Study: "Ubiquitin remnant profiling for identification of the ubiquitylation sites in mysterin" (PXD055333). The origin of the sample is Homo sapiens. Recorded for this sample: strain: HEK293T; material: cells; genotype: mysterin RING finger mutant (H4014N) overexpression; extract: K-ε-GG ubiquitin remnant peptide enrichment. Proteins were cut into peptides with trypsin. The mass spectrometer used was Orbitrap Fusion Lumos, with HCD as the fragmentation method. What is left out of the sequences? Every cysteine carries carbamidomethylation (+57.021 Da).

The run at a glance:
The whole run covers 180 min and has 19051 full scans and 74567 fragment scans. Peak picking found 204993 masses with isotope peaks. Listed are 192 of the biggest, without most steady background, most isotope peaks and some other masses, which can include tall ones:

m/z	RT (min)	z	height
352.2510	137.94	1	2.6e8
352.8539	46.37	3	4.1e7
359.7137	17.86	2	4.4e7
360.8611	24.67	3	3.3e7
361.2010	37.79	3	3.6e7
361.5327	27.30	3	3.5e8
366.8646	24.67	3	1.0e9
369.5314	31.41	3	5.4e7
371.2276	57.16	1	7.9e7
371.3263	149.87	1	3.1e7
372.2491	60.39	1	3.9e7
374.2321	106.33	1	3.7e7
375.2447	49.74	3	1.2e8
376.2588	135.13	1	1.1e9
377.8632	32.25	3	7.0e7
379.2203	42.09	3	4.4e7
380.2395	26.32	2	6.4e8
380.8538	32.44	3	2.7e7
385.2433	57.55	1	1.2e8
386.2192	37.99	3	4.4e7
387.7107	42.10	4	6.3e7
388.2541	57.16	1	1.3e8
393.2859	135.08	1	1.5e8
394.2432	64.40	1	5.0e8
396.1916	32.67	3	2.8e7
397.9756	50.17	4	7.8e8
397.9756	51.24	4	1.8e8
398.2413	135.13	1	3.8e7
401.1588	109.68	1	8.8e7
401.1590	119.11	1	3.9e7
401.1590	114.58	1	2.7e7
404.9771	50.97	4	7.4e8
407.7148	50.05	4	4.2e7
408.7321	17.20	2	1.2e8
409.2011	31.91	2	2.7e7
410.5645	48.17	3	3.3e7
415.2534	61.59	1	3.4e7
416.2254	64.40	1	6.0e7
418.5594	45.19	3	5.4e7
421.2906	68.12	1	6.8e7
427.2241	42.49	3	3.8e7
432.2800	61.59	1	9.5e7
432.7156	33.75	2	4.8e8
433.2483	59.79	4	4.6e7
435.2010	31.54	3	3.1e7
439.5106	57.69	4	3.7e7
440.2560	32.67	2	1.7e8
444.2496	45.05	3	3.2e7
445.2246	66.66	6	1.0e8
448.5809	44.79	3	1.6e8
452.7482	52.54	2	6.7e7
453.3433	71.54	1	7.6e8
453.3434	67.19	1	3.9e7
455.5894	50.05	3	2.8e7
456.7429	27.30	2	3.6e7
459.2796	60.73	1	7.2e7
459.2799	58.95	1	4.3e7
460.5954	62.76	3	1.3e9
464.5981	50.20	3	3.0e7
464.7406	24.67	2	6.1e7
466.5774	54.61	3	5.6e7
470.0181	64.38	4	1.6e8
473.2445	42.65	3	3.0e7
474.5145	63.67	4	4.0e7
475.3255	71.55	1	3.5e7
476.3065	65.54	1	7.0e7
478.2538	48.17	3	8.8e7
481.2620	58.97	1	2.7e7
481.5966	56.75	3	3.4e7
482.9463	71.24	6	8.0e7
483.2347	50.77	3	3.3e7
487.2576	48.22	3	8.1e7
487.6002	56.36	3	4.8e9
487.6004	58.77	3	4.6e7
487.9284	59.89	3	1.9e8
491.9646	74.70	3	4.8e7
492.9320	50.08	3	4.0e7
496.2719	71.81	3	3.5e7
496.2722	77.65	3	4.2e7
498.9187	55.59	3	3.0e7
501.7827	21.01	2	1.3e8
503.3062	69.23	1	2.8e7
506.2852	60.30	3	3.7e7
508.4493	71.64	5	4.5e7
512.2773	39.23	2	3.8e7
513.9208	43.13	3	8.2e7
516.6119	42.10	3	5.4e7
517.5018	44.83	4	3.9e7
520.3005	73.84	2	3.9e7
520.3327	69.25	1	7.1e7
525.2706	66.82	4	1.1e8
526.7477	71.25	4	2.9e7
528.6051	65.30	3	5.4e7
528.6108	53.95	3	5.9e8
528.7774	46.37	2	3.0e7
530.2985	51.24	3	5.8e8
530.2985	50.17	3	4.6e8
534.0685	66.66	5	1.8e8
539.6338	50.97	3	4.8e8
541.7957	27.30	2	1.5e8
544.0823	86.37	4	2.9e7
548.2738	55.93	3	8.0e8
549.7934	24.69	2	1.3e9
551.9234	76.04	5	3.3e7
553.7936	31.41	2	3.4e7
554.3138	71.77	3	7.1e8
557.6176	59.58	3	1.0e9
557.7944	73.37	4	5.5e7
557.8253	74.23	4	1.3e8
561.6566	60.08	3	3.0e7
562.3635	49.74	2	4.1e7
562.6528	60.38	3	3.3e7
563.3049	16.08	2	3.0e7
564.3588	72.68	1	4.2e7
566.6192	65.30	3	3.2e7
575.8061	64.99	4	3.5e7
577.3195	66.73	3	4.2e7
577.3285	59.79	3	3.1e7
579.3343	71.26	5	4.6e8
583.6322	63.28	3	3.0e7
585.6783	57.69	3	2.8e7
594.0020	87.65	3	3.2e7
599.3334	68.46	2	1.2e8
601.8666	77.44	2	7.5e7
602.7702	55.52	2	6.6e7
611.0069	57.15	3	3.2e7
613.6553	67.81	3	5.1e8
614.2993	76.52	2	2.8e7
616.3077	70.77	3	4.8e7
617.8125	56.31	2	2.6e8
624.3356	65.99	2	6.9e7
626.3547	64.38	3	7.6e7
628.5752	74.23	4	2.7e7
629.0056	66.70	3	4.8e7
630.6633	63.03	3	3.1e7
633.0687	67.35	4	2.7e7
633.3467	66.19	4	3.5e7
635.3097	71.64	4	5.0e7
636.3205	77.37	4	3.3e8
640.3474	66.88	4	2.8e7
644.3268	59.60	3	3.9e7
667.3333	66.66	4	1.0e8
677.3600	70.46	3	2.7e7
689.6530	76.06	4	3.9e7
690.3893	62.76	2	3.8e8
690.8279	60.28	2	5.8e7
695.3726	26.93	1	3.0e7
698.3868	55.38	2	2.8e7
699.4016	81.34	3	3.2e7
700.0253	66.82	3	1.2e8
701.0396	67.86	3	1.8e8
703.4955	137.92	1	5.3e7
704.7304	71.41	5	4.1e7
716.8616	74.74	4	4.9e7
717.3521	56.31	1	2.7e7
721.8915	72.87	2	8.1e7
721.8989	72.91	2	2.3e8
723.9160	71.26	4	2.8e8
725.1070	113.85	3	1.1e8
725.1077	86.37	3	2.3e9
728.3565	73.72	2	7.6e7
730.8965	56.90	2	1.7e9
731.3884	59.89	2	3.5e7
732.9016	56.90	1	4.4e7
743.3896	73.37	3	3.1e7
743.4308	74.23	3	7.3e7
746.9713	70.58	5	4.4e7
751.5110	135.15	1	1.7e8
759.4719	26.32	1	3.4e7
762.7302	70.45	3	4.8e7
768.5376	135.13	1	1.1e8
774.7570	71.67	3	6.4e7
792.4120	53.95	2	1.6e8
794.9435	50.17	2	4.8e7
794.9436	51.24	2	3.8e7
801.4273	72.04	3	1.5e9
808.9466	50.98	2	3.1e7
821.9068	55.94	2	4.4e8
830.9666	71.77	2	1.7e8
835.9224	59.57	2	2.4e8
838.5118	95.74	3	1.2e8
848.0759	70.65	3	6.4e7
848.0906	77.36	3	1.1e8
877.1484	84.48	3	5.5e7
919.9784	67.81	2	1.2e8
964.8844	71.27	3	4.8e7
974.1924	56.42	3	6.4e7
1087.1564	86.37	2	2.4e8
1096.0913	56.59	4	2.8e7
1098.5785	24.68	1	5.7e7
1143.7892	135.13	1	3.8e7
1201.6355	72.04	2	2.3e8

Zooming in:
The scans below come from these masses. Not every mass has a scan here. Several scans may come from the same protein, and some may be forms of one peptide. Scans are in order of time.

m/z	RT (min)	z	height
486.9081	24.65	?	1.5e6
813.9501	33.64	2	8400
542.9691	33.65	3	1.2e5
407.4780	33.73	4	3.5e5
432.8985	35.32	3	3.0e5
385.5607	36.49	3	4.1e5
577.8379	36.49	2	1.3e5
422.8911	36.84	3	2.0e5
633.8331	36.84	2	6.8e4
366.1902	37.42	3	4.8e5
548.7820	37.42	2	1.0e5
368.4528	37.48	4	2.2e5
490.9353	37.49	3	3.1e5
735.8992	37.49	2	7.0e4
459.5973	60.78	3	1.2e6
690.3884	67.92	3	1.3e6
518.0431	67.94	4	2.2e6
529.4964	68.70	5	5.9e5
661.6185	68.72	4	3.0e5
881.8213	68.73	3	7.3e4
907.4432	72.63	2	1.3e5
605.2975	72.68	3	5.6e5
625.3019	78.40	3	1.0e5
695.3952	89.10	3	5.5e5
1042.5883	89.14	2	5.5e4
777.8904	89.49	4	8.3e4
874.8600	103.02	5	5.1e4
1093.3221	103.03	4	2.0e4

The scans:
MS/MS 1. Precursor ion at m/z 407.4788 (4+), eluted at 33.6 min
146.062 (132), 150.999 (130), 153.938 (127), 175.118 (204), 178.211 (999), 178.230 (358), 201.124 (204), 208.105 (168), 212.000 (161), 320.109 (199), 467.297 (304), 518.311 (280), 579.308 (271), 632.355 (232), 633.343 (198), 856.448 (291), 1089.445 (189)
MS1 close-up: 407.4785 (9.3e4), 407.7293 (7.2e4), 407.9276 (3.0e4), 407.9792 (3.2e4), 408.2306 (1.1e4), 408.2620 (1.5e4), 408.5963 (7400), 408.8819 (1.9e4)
Ions assigned: 175.12 y1 +R | 518.31 y3 +TK(gg) | 632.36 y4 +N | 856.45 y6 +SH | 579.31 y9++ +TTV
Plausible peptides:
1. LLDKTTVSHNTK(gg)R: 90%

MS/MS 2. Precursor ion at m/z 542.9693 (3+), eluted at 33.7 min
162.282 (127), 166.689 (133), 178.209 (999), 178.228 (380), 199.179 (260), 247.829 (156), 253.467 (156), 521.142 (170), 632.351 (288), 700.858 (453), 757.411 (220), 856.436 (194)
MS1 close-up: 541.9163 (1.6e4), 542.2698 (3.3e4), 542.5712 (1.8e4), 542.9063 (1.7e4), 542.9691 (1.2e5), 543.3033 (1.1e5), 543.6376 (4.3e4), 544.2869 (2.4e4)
Ions assigned: 632.35 y4 | 856.44 y6 +SH | 700.86 y11++ | 757.41 y12++ +L | 199.18 a2
Plausible peptides:
1. LLDKTTVSHNTK(gg)R: 90%

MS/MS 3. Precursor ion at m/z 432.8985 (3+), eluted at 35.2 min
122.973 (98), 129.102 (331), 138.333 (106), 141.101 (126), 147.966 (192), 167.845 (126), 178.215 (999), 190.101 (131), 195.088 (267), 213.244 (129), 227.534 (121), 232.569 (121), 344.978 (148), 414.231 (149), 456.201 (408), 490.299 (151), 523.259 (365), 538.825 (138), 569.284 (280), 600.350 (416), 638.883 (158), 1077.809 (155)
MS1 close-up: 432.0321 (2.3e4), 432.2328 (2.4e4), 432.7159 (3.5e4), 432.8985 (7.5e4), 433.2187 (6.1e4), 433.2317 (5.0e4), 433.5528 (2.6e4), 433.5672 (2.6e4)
Ions assigned: 600.35 y4 | 195.09 b2 +GH | 456.20 b4 +FN | 569.28 b5 +I | 129.10 y1-H2O
Plausible peptides:
1. GHFNIQPNK(gg)K: 85%

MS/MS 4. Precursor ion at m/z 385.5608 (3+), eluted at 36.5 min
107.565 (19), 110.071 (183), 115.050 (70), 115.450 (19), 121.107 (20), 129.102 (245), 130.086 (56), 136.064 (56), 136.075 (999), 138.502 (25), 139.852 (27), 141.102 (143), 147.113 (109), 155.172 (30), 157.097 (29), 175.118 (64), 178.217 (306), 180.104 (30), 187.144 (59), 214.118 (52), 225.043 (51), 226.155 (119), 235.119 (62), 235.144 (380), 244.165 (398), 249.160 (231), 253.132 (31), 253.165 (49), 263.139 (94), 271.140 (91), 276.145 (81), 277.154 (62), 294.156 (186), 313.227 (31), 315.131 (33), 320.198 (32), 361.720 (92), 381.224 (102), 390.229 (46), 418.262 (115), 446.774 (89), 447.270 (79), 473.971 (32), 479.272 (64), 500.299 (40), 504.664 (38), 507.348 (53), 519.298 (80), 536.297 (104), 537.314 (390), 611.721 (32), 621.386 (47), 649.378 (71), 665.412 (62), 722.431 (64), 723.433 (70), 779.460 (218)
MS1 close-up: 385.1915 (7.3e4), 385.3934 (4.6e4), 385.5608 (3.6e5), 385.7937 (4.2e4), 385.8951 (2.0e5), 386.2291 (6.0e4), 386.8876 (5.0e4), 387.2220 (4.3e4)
Ions assigned: 147.11 y1 +K | 244.17 y2 +P | 381.22 y3 +H | 537.31 y5 +GV | 390.23 y6++ +K(gg) | 446.77 y7++ +L | 263.14 b2 +VY | 129.10 y1-H2O | 130.09 y1-NH3 | 226.16 y2-H2O | 235.14 a2 | 157.10 int GV | 235.12 int HP | 249.16 int YL-CO | 277.15 int YL | 294.16 int GVH | 536.30 int K(gg)GVH | 110.07 immonium H | 136.08 immonium Y
Plausible peptides:
1. VYLK(gg)GVHPK: 99%

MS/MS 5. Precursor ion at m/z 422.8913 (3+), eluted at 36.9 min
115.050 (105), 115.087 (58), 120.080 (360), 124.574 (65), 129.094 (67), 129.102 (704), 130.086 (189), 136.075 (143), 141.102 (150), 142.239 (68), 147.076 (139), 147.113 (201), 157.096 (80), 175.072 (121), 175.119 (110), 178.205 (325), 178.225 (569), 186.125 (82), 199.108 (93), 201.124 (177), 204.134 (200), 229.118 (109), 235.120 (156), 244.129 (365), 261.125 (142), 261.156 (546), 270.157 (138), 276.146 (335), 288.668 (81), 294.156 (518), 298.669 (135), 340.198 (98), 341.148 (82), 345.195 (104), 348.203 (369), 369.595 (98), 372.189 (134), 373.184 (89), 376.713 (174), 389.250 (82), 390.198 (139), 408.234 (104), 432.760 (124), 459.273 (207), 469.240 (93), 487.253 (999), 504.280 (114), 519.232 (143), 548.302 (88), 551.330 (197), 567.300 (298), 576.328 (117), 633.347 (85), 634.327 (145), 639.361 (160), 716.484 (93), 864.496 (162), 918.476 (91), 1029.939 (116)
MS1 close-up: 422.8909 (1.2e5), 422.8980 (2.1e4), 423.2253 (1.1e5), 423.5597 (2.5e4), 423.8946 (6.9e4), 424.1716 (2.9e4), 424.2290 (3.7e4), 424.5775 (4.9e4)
Ions assigned: 147.11 y1 +K | 204.13 y2 +G | 261.16 y3 +G | 390.20 y4 +E | 487.25 y5 +P | 244.13 y5++ | 157.10 b2 +GV | 294.16 b3 +H | 633.35 b5 +PK(gg) | 130.09 y1-NH3 | 186.13 y2-H2O | 372.19 y4-H2O | 469.24 y5-H2O | 276.15 b3-H2O | 129.10 a2 | 115.05 int GG | 235.12 int HP | 340.20 int PK(gg) | 341.15 int PEGG | 576.33 int VHPK(gg) | 120.08 immonium F
Plausible peptides:
1. GVHPK(gg)FPEGGK: 99%

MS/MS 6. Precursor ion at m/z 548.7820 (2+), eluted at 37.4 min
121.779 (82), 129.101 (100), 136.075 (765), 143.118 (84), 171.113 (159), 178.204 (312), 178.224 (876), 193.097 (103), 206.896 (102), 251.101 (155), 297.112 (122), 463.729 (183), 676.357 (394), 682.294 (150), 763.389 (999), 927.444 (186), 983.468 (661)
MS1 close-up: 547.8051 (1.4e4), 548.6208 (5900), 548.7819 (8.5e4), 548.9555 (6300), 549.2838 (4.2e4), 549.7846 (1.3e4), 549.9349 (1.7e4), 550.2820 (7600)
Ions assigned: 676.36 y4 | 763.39 y5 +S | 463.73 y6++ +Y | 983.47 y7 +G | 171.11 b2 +LG | 143.12 a2 | 251.10 int YS | 136.08 immonium Y
Plausible peptides:
1. LGYSQK(gg)MR: 90%

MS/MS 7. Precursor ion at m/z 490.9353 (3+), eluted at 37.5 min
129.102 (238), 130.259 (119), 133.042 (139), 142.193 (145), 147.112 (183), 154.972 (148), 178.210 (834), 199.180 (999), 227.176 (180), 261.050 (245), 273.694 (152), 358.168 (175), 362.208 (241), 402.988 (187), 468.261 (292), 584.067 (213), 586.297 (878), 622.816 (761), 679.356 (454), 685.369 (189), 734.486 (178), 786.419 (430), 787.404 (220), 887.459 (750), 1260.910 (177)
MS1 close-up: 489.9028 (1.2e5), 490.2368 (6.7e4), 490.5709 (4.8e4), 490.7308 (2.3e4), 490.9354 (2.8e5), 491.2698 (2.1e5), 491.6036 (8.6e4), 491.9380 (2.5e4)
Ions assigned: 147.11 y1 +K | 362.21 y3 +NT | 586.30 y5 +SH | 685.37 y6 +V | 786.42 y7 +T | 887.46 y8 +T | 622.82 y10++ +DK(gg) | 679.36 y11++ +L | 227.18 b2 +LL | 129.10 y1-H2O | 199.18 a2
Plausible peptides:
1. LLDK(gg)TTVSHNTK: 99%

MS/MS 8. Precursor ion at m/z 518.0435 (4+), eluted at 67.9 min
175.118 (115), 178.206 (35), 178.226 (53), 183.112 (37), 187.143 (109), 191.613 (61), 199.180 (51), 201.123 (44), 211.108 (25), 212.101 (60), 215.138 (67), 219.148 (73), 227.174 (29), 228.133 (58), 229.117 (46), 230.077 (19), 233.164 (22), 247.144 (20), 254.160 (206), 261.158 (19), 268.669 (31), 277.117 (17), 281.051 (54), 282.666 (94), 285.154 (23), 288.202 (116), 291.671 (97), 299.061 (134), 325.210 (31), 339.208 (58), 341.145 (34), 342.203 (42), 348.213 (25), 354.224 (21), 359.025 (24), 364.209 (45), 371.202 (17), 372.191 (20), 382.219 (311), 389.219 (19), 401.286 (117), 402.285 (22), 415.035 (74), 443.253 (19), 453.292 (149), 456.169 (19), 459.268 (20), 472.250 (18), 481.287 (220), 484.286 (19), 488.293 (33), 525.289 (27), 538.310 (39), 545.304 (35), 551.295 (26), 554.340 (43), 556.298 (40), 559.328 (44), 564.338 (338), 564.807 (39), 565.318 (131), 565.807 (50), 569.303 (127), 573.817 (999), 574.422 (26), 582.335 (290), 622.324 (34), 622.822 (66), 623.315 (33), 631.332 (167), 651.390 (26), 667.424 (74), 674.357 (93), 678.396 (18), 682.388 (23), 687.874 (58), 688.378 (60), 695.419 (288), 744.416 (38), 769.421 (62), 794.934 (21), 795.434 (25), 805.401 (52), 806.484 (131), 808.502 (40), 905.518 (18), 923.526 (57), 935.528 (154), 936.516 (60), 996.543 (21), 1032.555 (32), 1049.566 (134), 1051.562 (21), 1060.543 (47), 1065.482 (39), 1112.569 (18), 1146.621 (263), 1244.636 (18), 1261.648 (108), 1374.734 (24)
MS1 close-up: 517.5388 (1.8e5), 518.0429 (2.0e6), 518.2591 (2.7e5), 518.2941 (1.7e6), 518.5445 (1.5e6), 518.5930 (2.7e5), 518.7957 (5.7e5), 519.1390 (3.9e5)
Ions assigned: 175.12 y1 +R | 288.20 y2 +L | 401.29 y3 +L | 806.48 y5 +K(gg)Y | 935.53 y6 +E | 1049.57 y7 +N | 525.29 y7++ | 1146.62 y8 +P | 573.82 y8++ | 1261.65 y9 +D | 631.33 y9++ | 1374.73 y10 +L | 687.87 y10++ | 744.42 y11++ +L | 794.93 y12++ +T | 254.16 b2 +RP | 382.22 b3 +Q | 191.61 b3++ | 481.29 b4 +V | 582.34 b5 +T | 291.67 b5++ | 695.42 b6 +L | 348.21 b6++ | 808.50 b7 +L | 923.53 b8 +D | 459.27 y6-H2O++ | 1032.56 y7-NH3 | 564.81 y8-H2O++ | 1244.64 y9-NH3 | 622.32 y9-H2O++ | 622.82 y9-NH3++ | 364.21 b3-H2O | 282.67 b5-H2O++ | 678.40 b6-NH3 | 339.21 b6-H2O++ | 905.52 b8-H2O | 354.22 a3 | 453.29 a4 | 554.34 a5 | 667.42 a6 | 183.11 int VT-H2O | 187.14 int TL-CO | 199.18 int LL-CO | 201.12 int VT | 212.10 int PN | 215.14 int TL | 227.17 int LL | 228.13 int QV | 229.12 int LD | 341.15 int PNE | 342.20 int LLD | 456.17 int DPNE | 688.38 y10++ 13C | 795.43 y12++ 13C
Plausible peptides:
1. RPQVTLLDPNEK(gg)YLLR: 99%

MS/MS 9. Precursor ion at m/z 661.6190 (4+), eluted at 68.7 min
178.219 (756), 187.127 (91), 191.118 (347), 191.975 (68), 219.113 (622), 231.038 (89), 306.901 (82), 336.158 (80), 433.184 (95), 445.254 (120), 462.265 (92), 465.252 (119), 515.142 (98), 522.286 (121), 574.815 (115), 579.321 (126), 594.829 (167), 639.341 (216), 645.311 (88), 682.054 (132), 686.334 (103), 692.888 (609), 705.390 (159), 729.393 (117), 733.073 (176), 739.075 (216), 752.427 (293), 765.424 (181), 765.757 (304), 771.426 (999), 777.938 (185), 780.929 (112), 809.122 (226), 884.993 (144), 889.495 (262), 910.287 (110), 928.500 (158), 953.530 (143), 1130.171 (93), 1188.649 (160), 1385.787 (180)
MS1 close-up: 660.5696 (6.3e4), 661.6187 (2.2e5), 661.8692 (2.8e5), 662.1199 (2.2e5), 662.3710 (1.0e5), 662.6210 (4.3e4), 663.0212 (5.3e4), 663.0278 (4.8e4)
Ions assigned: 639.34 y5 | 752.43 y6 +I | 889.50 y7 +H | 445.25 y7++ | 1188.65 y9 +GK(gg) | 594.83 y9++ | 692.89 y11++ +PV | 462.27 y11+++ | 777.94 y13++ +GL | 884.99 y15++ +TL | 953.53 y16++ +H | 705.39 y18+++ +AH | 739.08 y19+++ +T | 771.43 y20+++ +P | 809.12 y21+++ +L | 219.11 b2 +FA | 191.12 a2 | 645.31 int PTAHHT
Plausible peptides:
1. FALPTAHHTLGLPVGK(gg)HIYLSTR: 99%

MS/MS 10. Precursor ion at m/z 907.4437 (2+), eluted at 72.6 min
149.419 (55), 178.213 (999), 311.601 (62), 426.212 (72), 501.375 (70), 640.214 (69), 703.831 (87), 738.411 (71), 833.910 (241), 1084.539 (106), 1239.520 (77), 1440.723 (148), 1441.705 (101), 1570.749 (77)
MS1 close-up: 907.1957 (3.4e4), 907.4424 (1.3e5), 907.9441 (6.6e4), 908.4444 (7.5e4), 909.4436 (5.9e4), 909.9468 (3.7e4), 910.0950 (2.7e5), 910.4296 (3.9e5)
Ions assigned: 738.41 y6 | 1084.54 y9 +MSQ | 1440.72 y12 +GGK(gg) | 833.91 y14++ +PE
Plausible peptides:
1. FPEGGK(gg)MSQYLDSLK: 90%

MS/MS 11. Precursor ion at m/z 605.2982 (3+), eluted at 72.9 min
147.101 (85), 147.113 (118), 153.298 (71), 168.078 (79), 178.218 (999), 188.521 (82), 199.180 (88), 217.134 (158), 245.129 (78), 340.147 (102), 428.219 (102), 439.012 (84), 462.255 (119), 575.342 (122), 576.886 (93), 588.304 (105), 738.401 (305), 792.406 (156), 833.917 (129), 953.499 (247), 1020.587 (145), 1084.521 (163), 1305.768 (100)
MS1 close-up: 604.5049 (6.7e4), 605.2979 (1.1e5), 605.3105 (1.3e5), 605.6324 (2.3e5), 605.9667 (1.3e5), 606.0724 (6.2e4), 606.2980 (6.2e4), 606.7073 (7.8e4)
Same neutral mass as scan 10, in a different charge state and at about the same time. Shared peaks include scan 10's y6, y9 and y14++.
Ions assigned: 147.11 y1 +K | 462.26 y4 +DSL | 575.34 y5 +L | 738.40 y6 +Y | 953.50 y8 +SQ | 1084.52 y9 +M | 833.92 y14++ | 245.13 b2 +FP | 217.13 a2
Plausible peptides:
1. FPEGGK(gg)MSQYLDSLK: 99%

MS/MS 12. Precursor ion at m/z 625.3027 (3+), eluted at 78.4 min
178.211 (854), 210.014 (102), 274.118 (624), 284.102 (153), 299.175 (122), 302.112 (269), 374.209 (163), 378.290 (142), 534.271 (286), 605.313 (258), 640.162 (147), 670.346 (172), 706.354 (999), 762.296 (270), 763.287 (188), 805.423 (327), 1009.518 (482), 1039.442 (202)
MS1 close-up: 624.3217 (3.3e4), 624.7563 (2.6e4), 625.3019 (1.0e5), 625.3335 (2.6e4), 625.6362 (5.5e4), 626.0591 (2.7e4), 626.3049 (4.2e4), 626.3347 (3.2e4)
Ions assigned: 534.27 y4 | 605.31 y5 +A | 706.35 y6 +T | 805.42 y7 +V | 1009.52 y9 +GF | 302.11 b2 +DW | 284.10 b2-H2O | 274.12 a2
Plausible peptides:
1. DWAYSK(gg)GFVTADMIR: 90%

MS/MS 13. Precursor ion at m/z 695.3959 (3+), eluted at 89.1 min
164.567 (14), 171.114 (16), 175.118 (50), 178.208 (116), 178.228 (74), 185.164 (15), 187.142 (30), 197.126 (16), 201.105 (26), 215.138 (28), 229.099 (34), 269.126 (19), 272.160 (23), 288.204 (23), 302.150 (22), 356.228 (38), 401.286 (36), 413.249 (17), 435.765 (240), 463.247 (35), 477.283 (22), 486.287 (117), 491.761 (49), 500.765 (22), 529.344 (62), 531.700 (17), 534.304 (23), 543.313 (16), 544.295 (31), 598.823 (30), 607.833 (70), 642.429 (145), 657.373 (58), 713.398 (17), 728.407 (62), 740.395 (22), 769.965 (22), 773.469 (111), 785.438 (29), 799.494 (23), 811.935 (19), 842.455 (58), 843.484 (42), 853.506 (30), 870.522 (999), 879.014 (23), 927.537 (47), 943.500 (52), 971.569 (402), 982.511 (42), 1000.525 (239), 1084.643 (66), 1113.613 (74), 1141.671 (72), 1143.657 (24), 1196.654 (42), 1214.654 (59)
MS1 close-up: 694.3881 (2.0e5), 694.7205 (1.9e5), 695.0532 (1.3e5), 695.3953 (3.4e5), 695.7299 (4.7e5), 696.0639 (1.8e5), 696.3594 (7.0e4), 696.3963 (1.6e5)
Ions assigned: 175.12 y1 +R | 288.20 y2 +I | 401.29 y3 +L | 529.34 y4 +Q | 642.43 y5 +L | 773.47 y6 +M | 870.52 y7 +P | 435.77 y7++ | 971.57 y8 +T | 486.29 y8++ | 1084.64 y9 +I | 1141.67 y10 +G | 356.23 b2 +K(gg)L | 413.25 b3 +G | 544.30 b4 +M | 657.37 b5 +I | 728.41 b6 +A | 785.44 b7 +G | 842.46 b8 +G | 943.50 b9 +T | 1000.53 b10 +G | 500.77 b10++ | 1113.61 b11 +I | 1214.65 b12 +T | 607.83 b12++ | 477.28 y8-H2O++ | 463.25 b9-H2O++ | 982.51 b10-H2O | 491.76 b10-H2O++ | 1196.65 b12-H2O | 598.82 b12-H2O++ | 171.11 int LG | 187.14 int IT-CO | 197.13 int IT-H2O | 201.11 int PM-CO | 215.14 int IT | 229.10 int PM | 272.16 int TGI | 302.15 int LGM
Plausible peptides:
1. K(gg)LGMIAGGTGITPMLQLIR: 99%

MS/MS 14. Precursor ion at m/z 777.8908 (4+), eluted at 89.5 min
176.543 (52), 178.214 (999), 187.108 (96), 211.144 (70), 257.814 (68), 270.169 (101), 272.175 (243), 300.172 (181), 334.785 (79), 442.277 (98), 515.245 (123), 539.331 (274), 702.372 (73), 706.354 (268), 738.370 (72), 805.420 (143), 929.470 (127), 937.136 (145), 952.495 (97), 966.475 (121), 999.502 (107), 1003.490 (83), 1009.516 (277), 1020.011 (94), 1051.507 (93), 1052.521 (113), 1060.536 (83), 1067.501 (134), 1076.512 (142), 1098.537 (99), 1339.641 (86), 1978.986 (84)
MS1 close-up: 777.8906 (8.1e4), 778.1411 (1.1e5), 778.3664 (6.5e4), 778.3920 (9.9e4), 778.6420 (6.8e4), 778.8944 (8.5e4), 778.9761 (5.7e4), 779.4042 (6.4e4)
Against scan 12, the neutral mass is about 1234.65 Da heavier. Recurring here: that scan's y6, y7 and y9.
Ions assigned: 706.35 y6 | 805.42 y7 +V | 952.50 y8 +F | 1009.52 y9 +G | 1098.54 y18++ | 937.14 y23+++ | 300.17 b2 +LW | 929.47 b15++ | 272.18 a2
Plausible peptides:
1. LWFTLDHPPKDWAYSK(gg)GFVTADMIR: 65%
2. LWFTLDHPPK(gg)DWAYSKGFVTADMIR: 25%
The site of the modification is ambiguous.

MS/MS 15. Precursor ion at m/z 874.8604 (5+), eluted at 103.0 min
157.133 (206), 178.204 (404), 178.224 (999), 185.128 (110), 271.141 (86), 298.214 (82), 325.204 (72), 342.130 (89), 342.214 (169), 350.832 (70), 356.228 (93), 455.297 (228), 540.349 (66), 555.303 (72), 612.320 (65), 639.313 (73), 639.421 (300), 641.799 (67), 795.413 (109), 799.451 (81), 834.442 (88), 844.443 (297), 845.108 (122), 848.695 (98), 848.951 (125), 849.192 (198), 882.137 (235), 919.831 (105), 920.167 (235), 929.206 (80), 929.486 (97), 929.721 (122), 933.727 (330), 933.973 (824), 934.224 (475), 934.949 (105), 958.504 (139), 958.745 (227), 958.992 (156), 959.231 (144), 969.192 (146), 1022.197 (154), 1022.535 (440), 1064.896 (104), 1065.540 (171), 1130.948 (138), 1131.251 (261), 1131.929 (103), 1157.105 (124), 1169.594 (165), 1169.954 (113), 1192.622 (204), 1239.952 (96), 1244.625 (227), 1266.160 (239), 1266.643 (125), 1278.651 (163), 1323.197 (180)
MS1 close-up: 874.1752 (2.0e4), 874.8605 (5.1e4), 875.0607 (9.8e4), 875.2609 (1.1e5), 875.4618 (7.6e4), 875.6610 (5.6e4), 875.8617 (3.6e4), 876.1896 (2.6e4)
Ions assigned: 799.45 y13++ | 1157.11 y19++ | 1192.62 y20++ +A | 795.41 y20+++ | 1266.16 y21++ +F | 844.44 y21+++ | 882.14 y22+++ +L | 919.83 y23+++ +L | 1022.20 y25+++ +CF | 1244.63 y31+++ | 185.13 b2 +AI | 298.21 b3 +L | 540.35 b4 +K(gg) | 639.42 b5 +V | 157.13 a2 | 342.13 int PED | 455.30 int LK(gg)V | 920.17 y23+++ 13C | 1022.54 y25+++ 13C
Plausible peptides:
1. AILK(gg)VPEDPTQCFLLFANQTEKDIILREDLEELQAR: 90%

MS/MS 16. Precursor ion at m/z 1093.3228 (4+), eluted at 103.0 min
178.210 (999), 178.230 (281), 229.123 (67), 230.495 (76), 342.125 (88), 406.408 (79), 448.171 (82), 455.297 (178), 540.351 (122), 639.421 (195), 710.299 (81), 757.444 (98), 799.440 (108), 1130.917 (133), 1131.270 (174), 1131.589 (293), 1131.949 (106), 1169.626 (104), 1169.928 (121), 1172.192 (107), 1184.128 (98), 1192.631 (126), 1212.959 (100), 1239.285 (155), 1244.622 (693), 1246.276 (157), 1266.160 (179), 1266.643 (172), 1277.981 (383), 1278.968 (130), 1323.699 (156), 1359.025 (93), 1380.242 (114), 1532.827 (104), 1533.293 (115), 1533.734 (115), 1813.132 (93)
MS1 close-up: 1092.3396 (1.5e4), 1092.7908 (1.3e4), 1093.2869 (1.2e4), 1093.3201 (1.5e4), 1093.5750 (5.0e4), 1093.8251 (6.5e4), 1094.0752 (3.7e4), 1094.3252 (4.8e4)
The same neutral mass as scan 15, at another charge and at about the same time. The peaks in common include scan 15's b4, b5, y13++, y20++, y21++ and y31+++.
Ions assigned: 799.44 y13++ | 1192.63 y20++ | 1266.16 y21++ +F | 1130.92 y28+++ | 1244.62 y31+++ +PED | 540.35 b4 | 639.42 b5 +V | 455.30 int LK(gg)V
Plausible peptides:
1. AILK(gg)VPEDPTQCFLLFANQTEKDIILREDLEELQAR: 60%

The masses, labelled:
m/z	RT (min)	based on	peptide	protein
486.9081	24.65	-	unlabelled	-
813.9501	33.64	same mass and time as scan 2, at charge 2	LLDKTTVSHNTK(gg)R	CYB5R1
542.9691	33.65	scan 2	LLDKTTVSHNTK(gg)R	CYB5R1
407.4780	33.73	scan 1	LLDKTTVSHNTK(gg)R	CYB5R1
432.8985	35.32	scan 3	GHFNIQPNK(gg)K	CYB5R1
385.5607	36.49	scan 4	VYLK(gg)GVHPK	CYB5R1
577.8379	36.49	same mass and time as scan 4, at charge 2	VYLK(gg)GVHPK	CYB5R1
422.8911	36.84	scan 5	GVHPK(gg)FPEGGK	CYB5R1
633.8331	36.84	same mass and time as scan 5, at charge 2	GVHPK(gg)FPEGGK	CYB5R1
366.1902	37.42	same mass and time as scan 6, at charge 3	LGYSQK(gg)MR	CYB5R1
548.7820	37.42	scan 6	LGYSQK(gg)MR	CYB5R1
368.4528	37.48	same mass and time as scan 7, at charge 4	LLDK(gg)TTVSHNTK	CYB5R1
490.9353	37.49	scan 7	LLDK(gg)TTVSHNTK	CYB5R1
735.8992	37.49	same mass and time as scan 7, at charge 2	LLDK(gg)TTVSHNTK	CYB5R1
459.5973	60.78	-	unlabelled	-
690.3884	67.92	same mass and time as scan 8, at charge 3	RPQVTLLDPNEK(gg)YLLR	CYB5R1
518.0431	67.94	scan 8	RPQVTLLDPNEK(gg)YLLR	CYB5R1
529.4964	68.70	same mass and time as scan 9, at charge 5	FALPTAHHTLGLPVGK(gg)HIYLSTR	CYB5R1
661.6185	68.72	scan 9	FALPTAHHTLGLPVGK(gg)HIYLSTR	CYB5R1
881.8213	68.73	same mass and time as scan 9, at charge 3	FALPTAHHTLGLPVGK(gg)HIYLSTR	CYB5R1
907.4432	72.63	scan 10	FPEGGK(gg)MSQYLDSLK	CYB5R1
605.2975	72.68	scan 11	FPEGGK(gg)MSQYLDSLK	CYB5R1
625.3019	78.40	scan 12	DWAYSK(gg)GFVTADMIR	CYB5R1
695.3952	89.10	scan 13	K(gg)LGMIAGGTGITPMLQLIR	CYB5R1
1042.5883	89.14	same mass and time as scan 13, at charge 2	K(gg)LGMIAGGTGITPMLQLIR	CYB5R1
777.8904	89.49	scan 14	LWFTLDHPPKDWAYSK(gg)GFVTADMIR (site uncertain)	CYB5R1
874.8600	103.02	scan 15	AILK(gg)VPEDPTQCFLLFANQTEKDIILREDLEELQAR	CYB5R1
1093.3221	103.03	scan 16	AILK(gg)VPEDPTQCFLLFANQTEKDIILREDLEELQAR (uncertain)	CYB5R1, if the peptide is right

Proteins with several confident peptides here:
- Scans 1, 2, 3, 4, 5, 6, 7, 8, 9, 10, 11, 12, 13, 14 and 15: 13 peptides of NADH-cytochrome b5 reductase 1 (CYB5R1, Q9UHQ9). These scans cover residues 35-63, 66-88, 116-139, 159-168, 178-232, 239-263 and 295-302 of its 305 residues. Scan 16 may belong here too.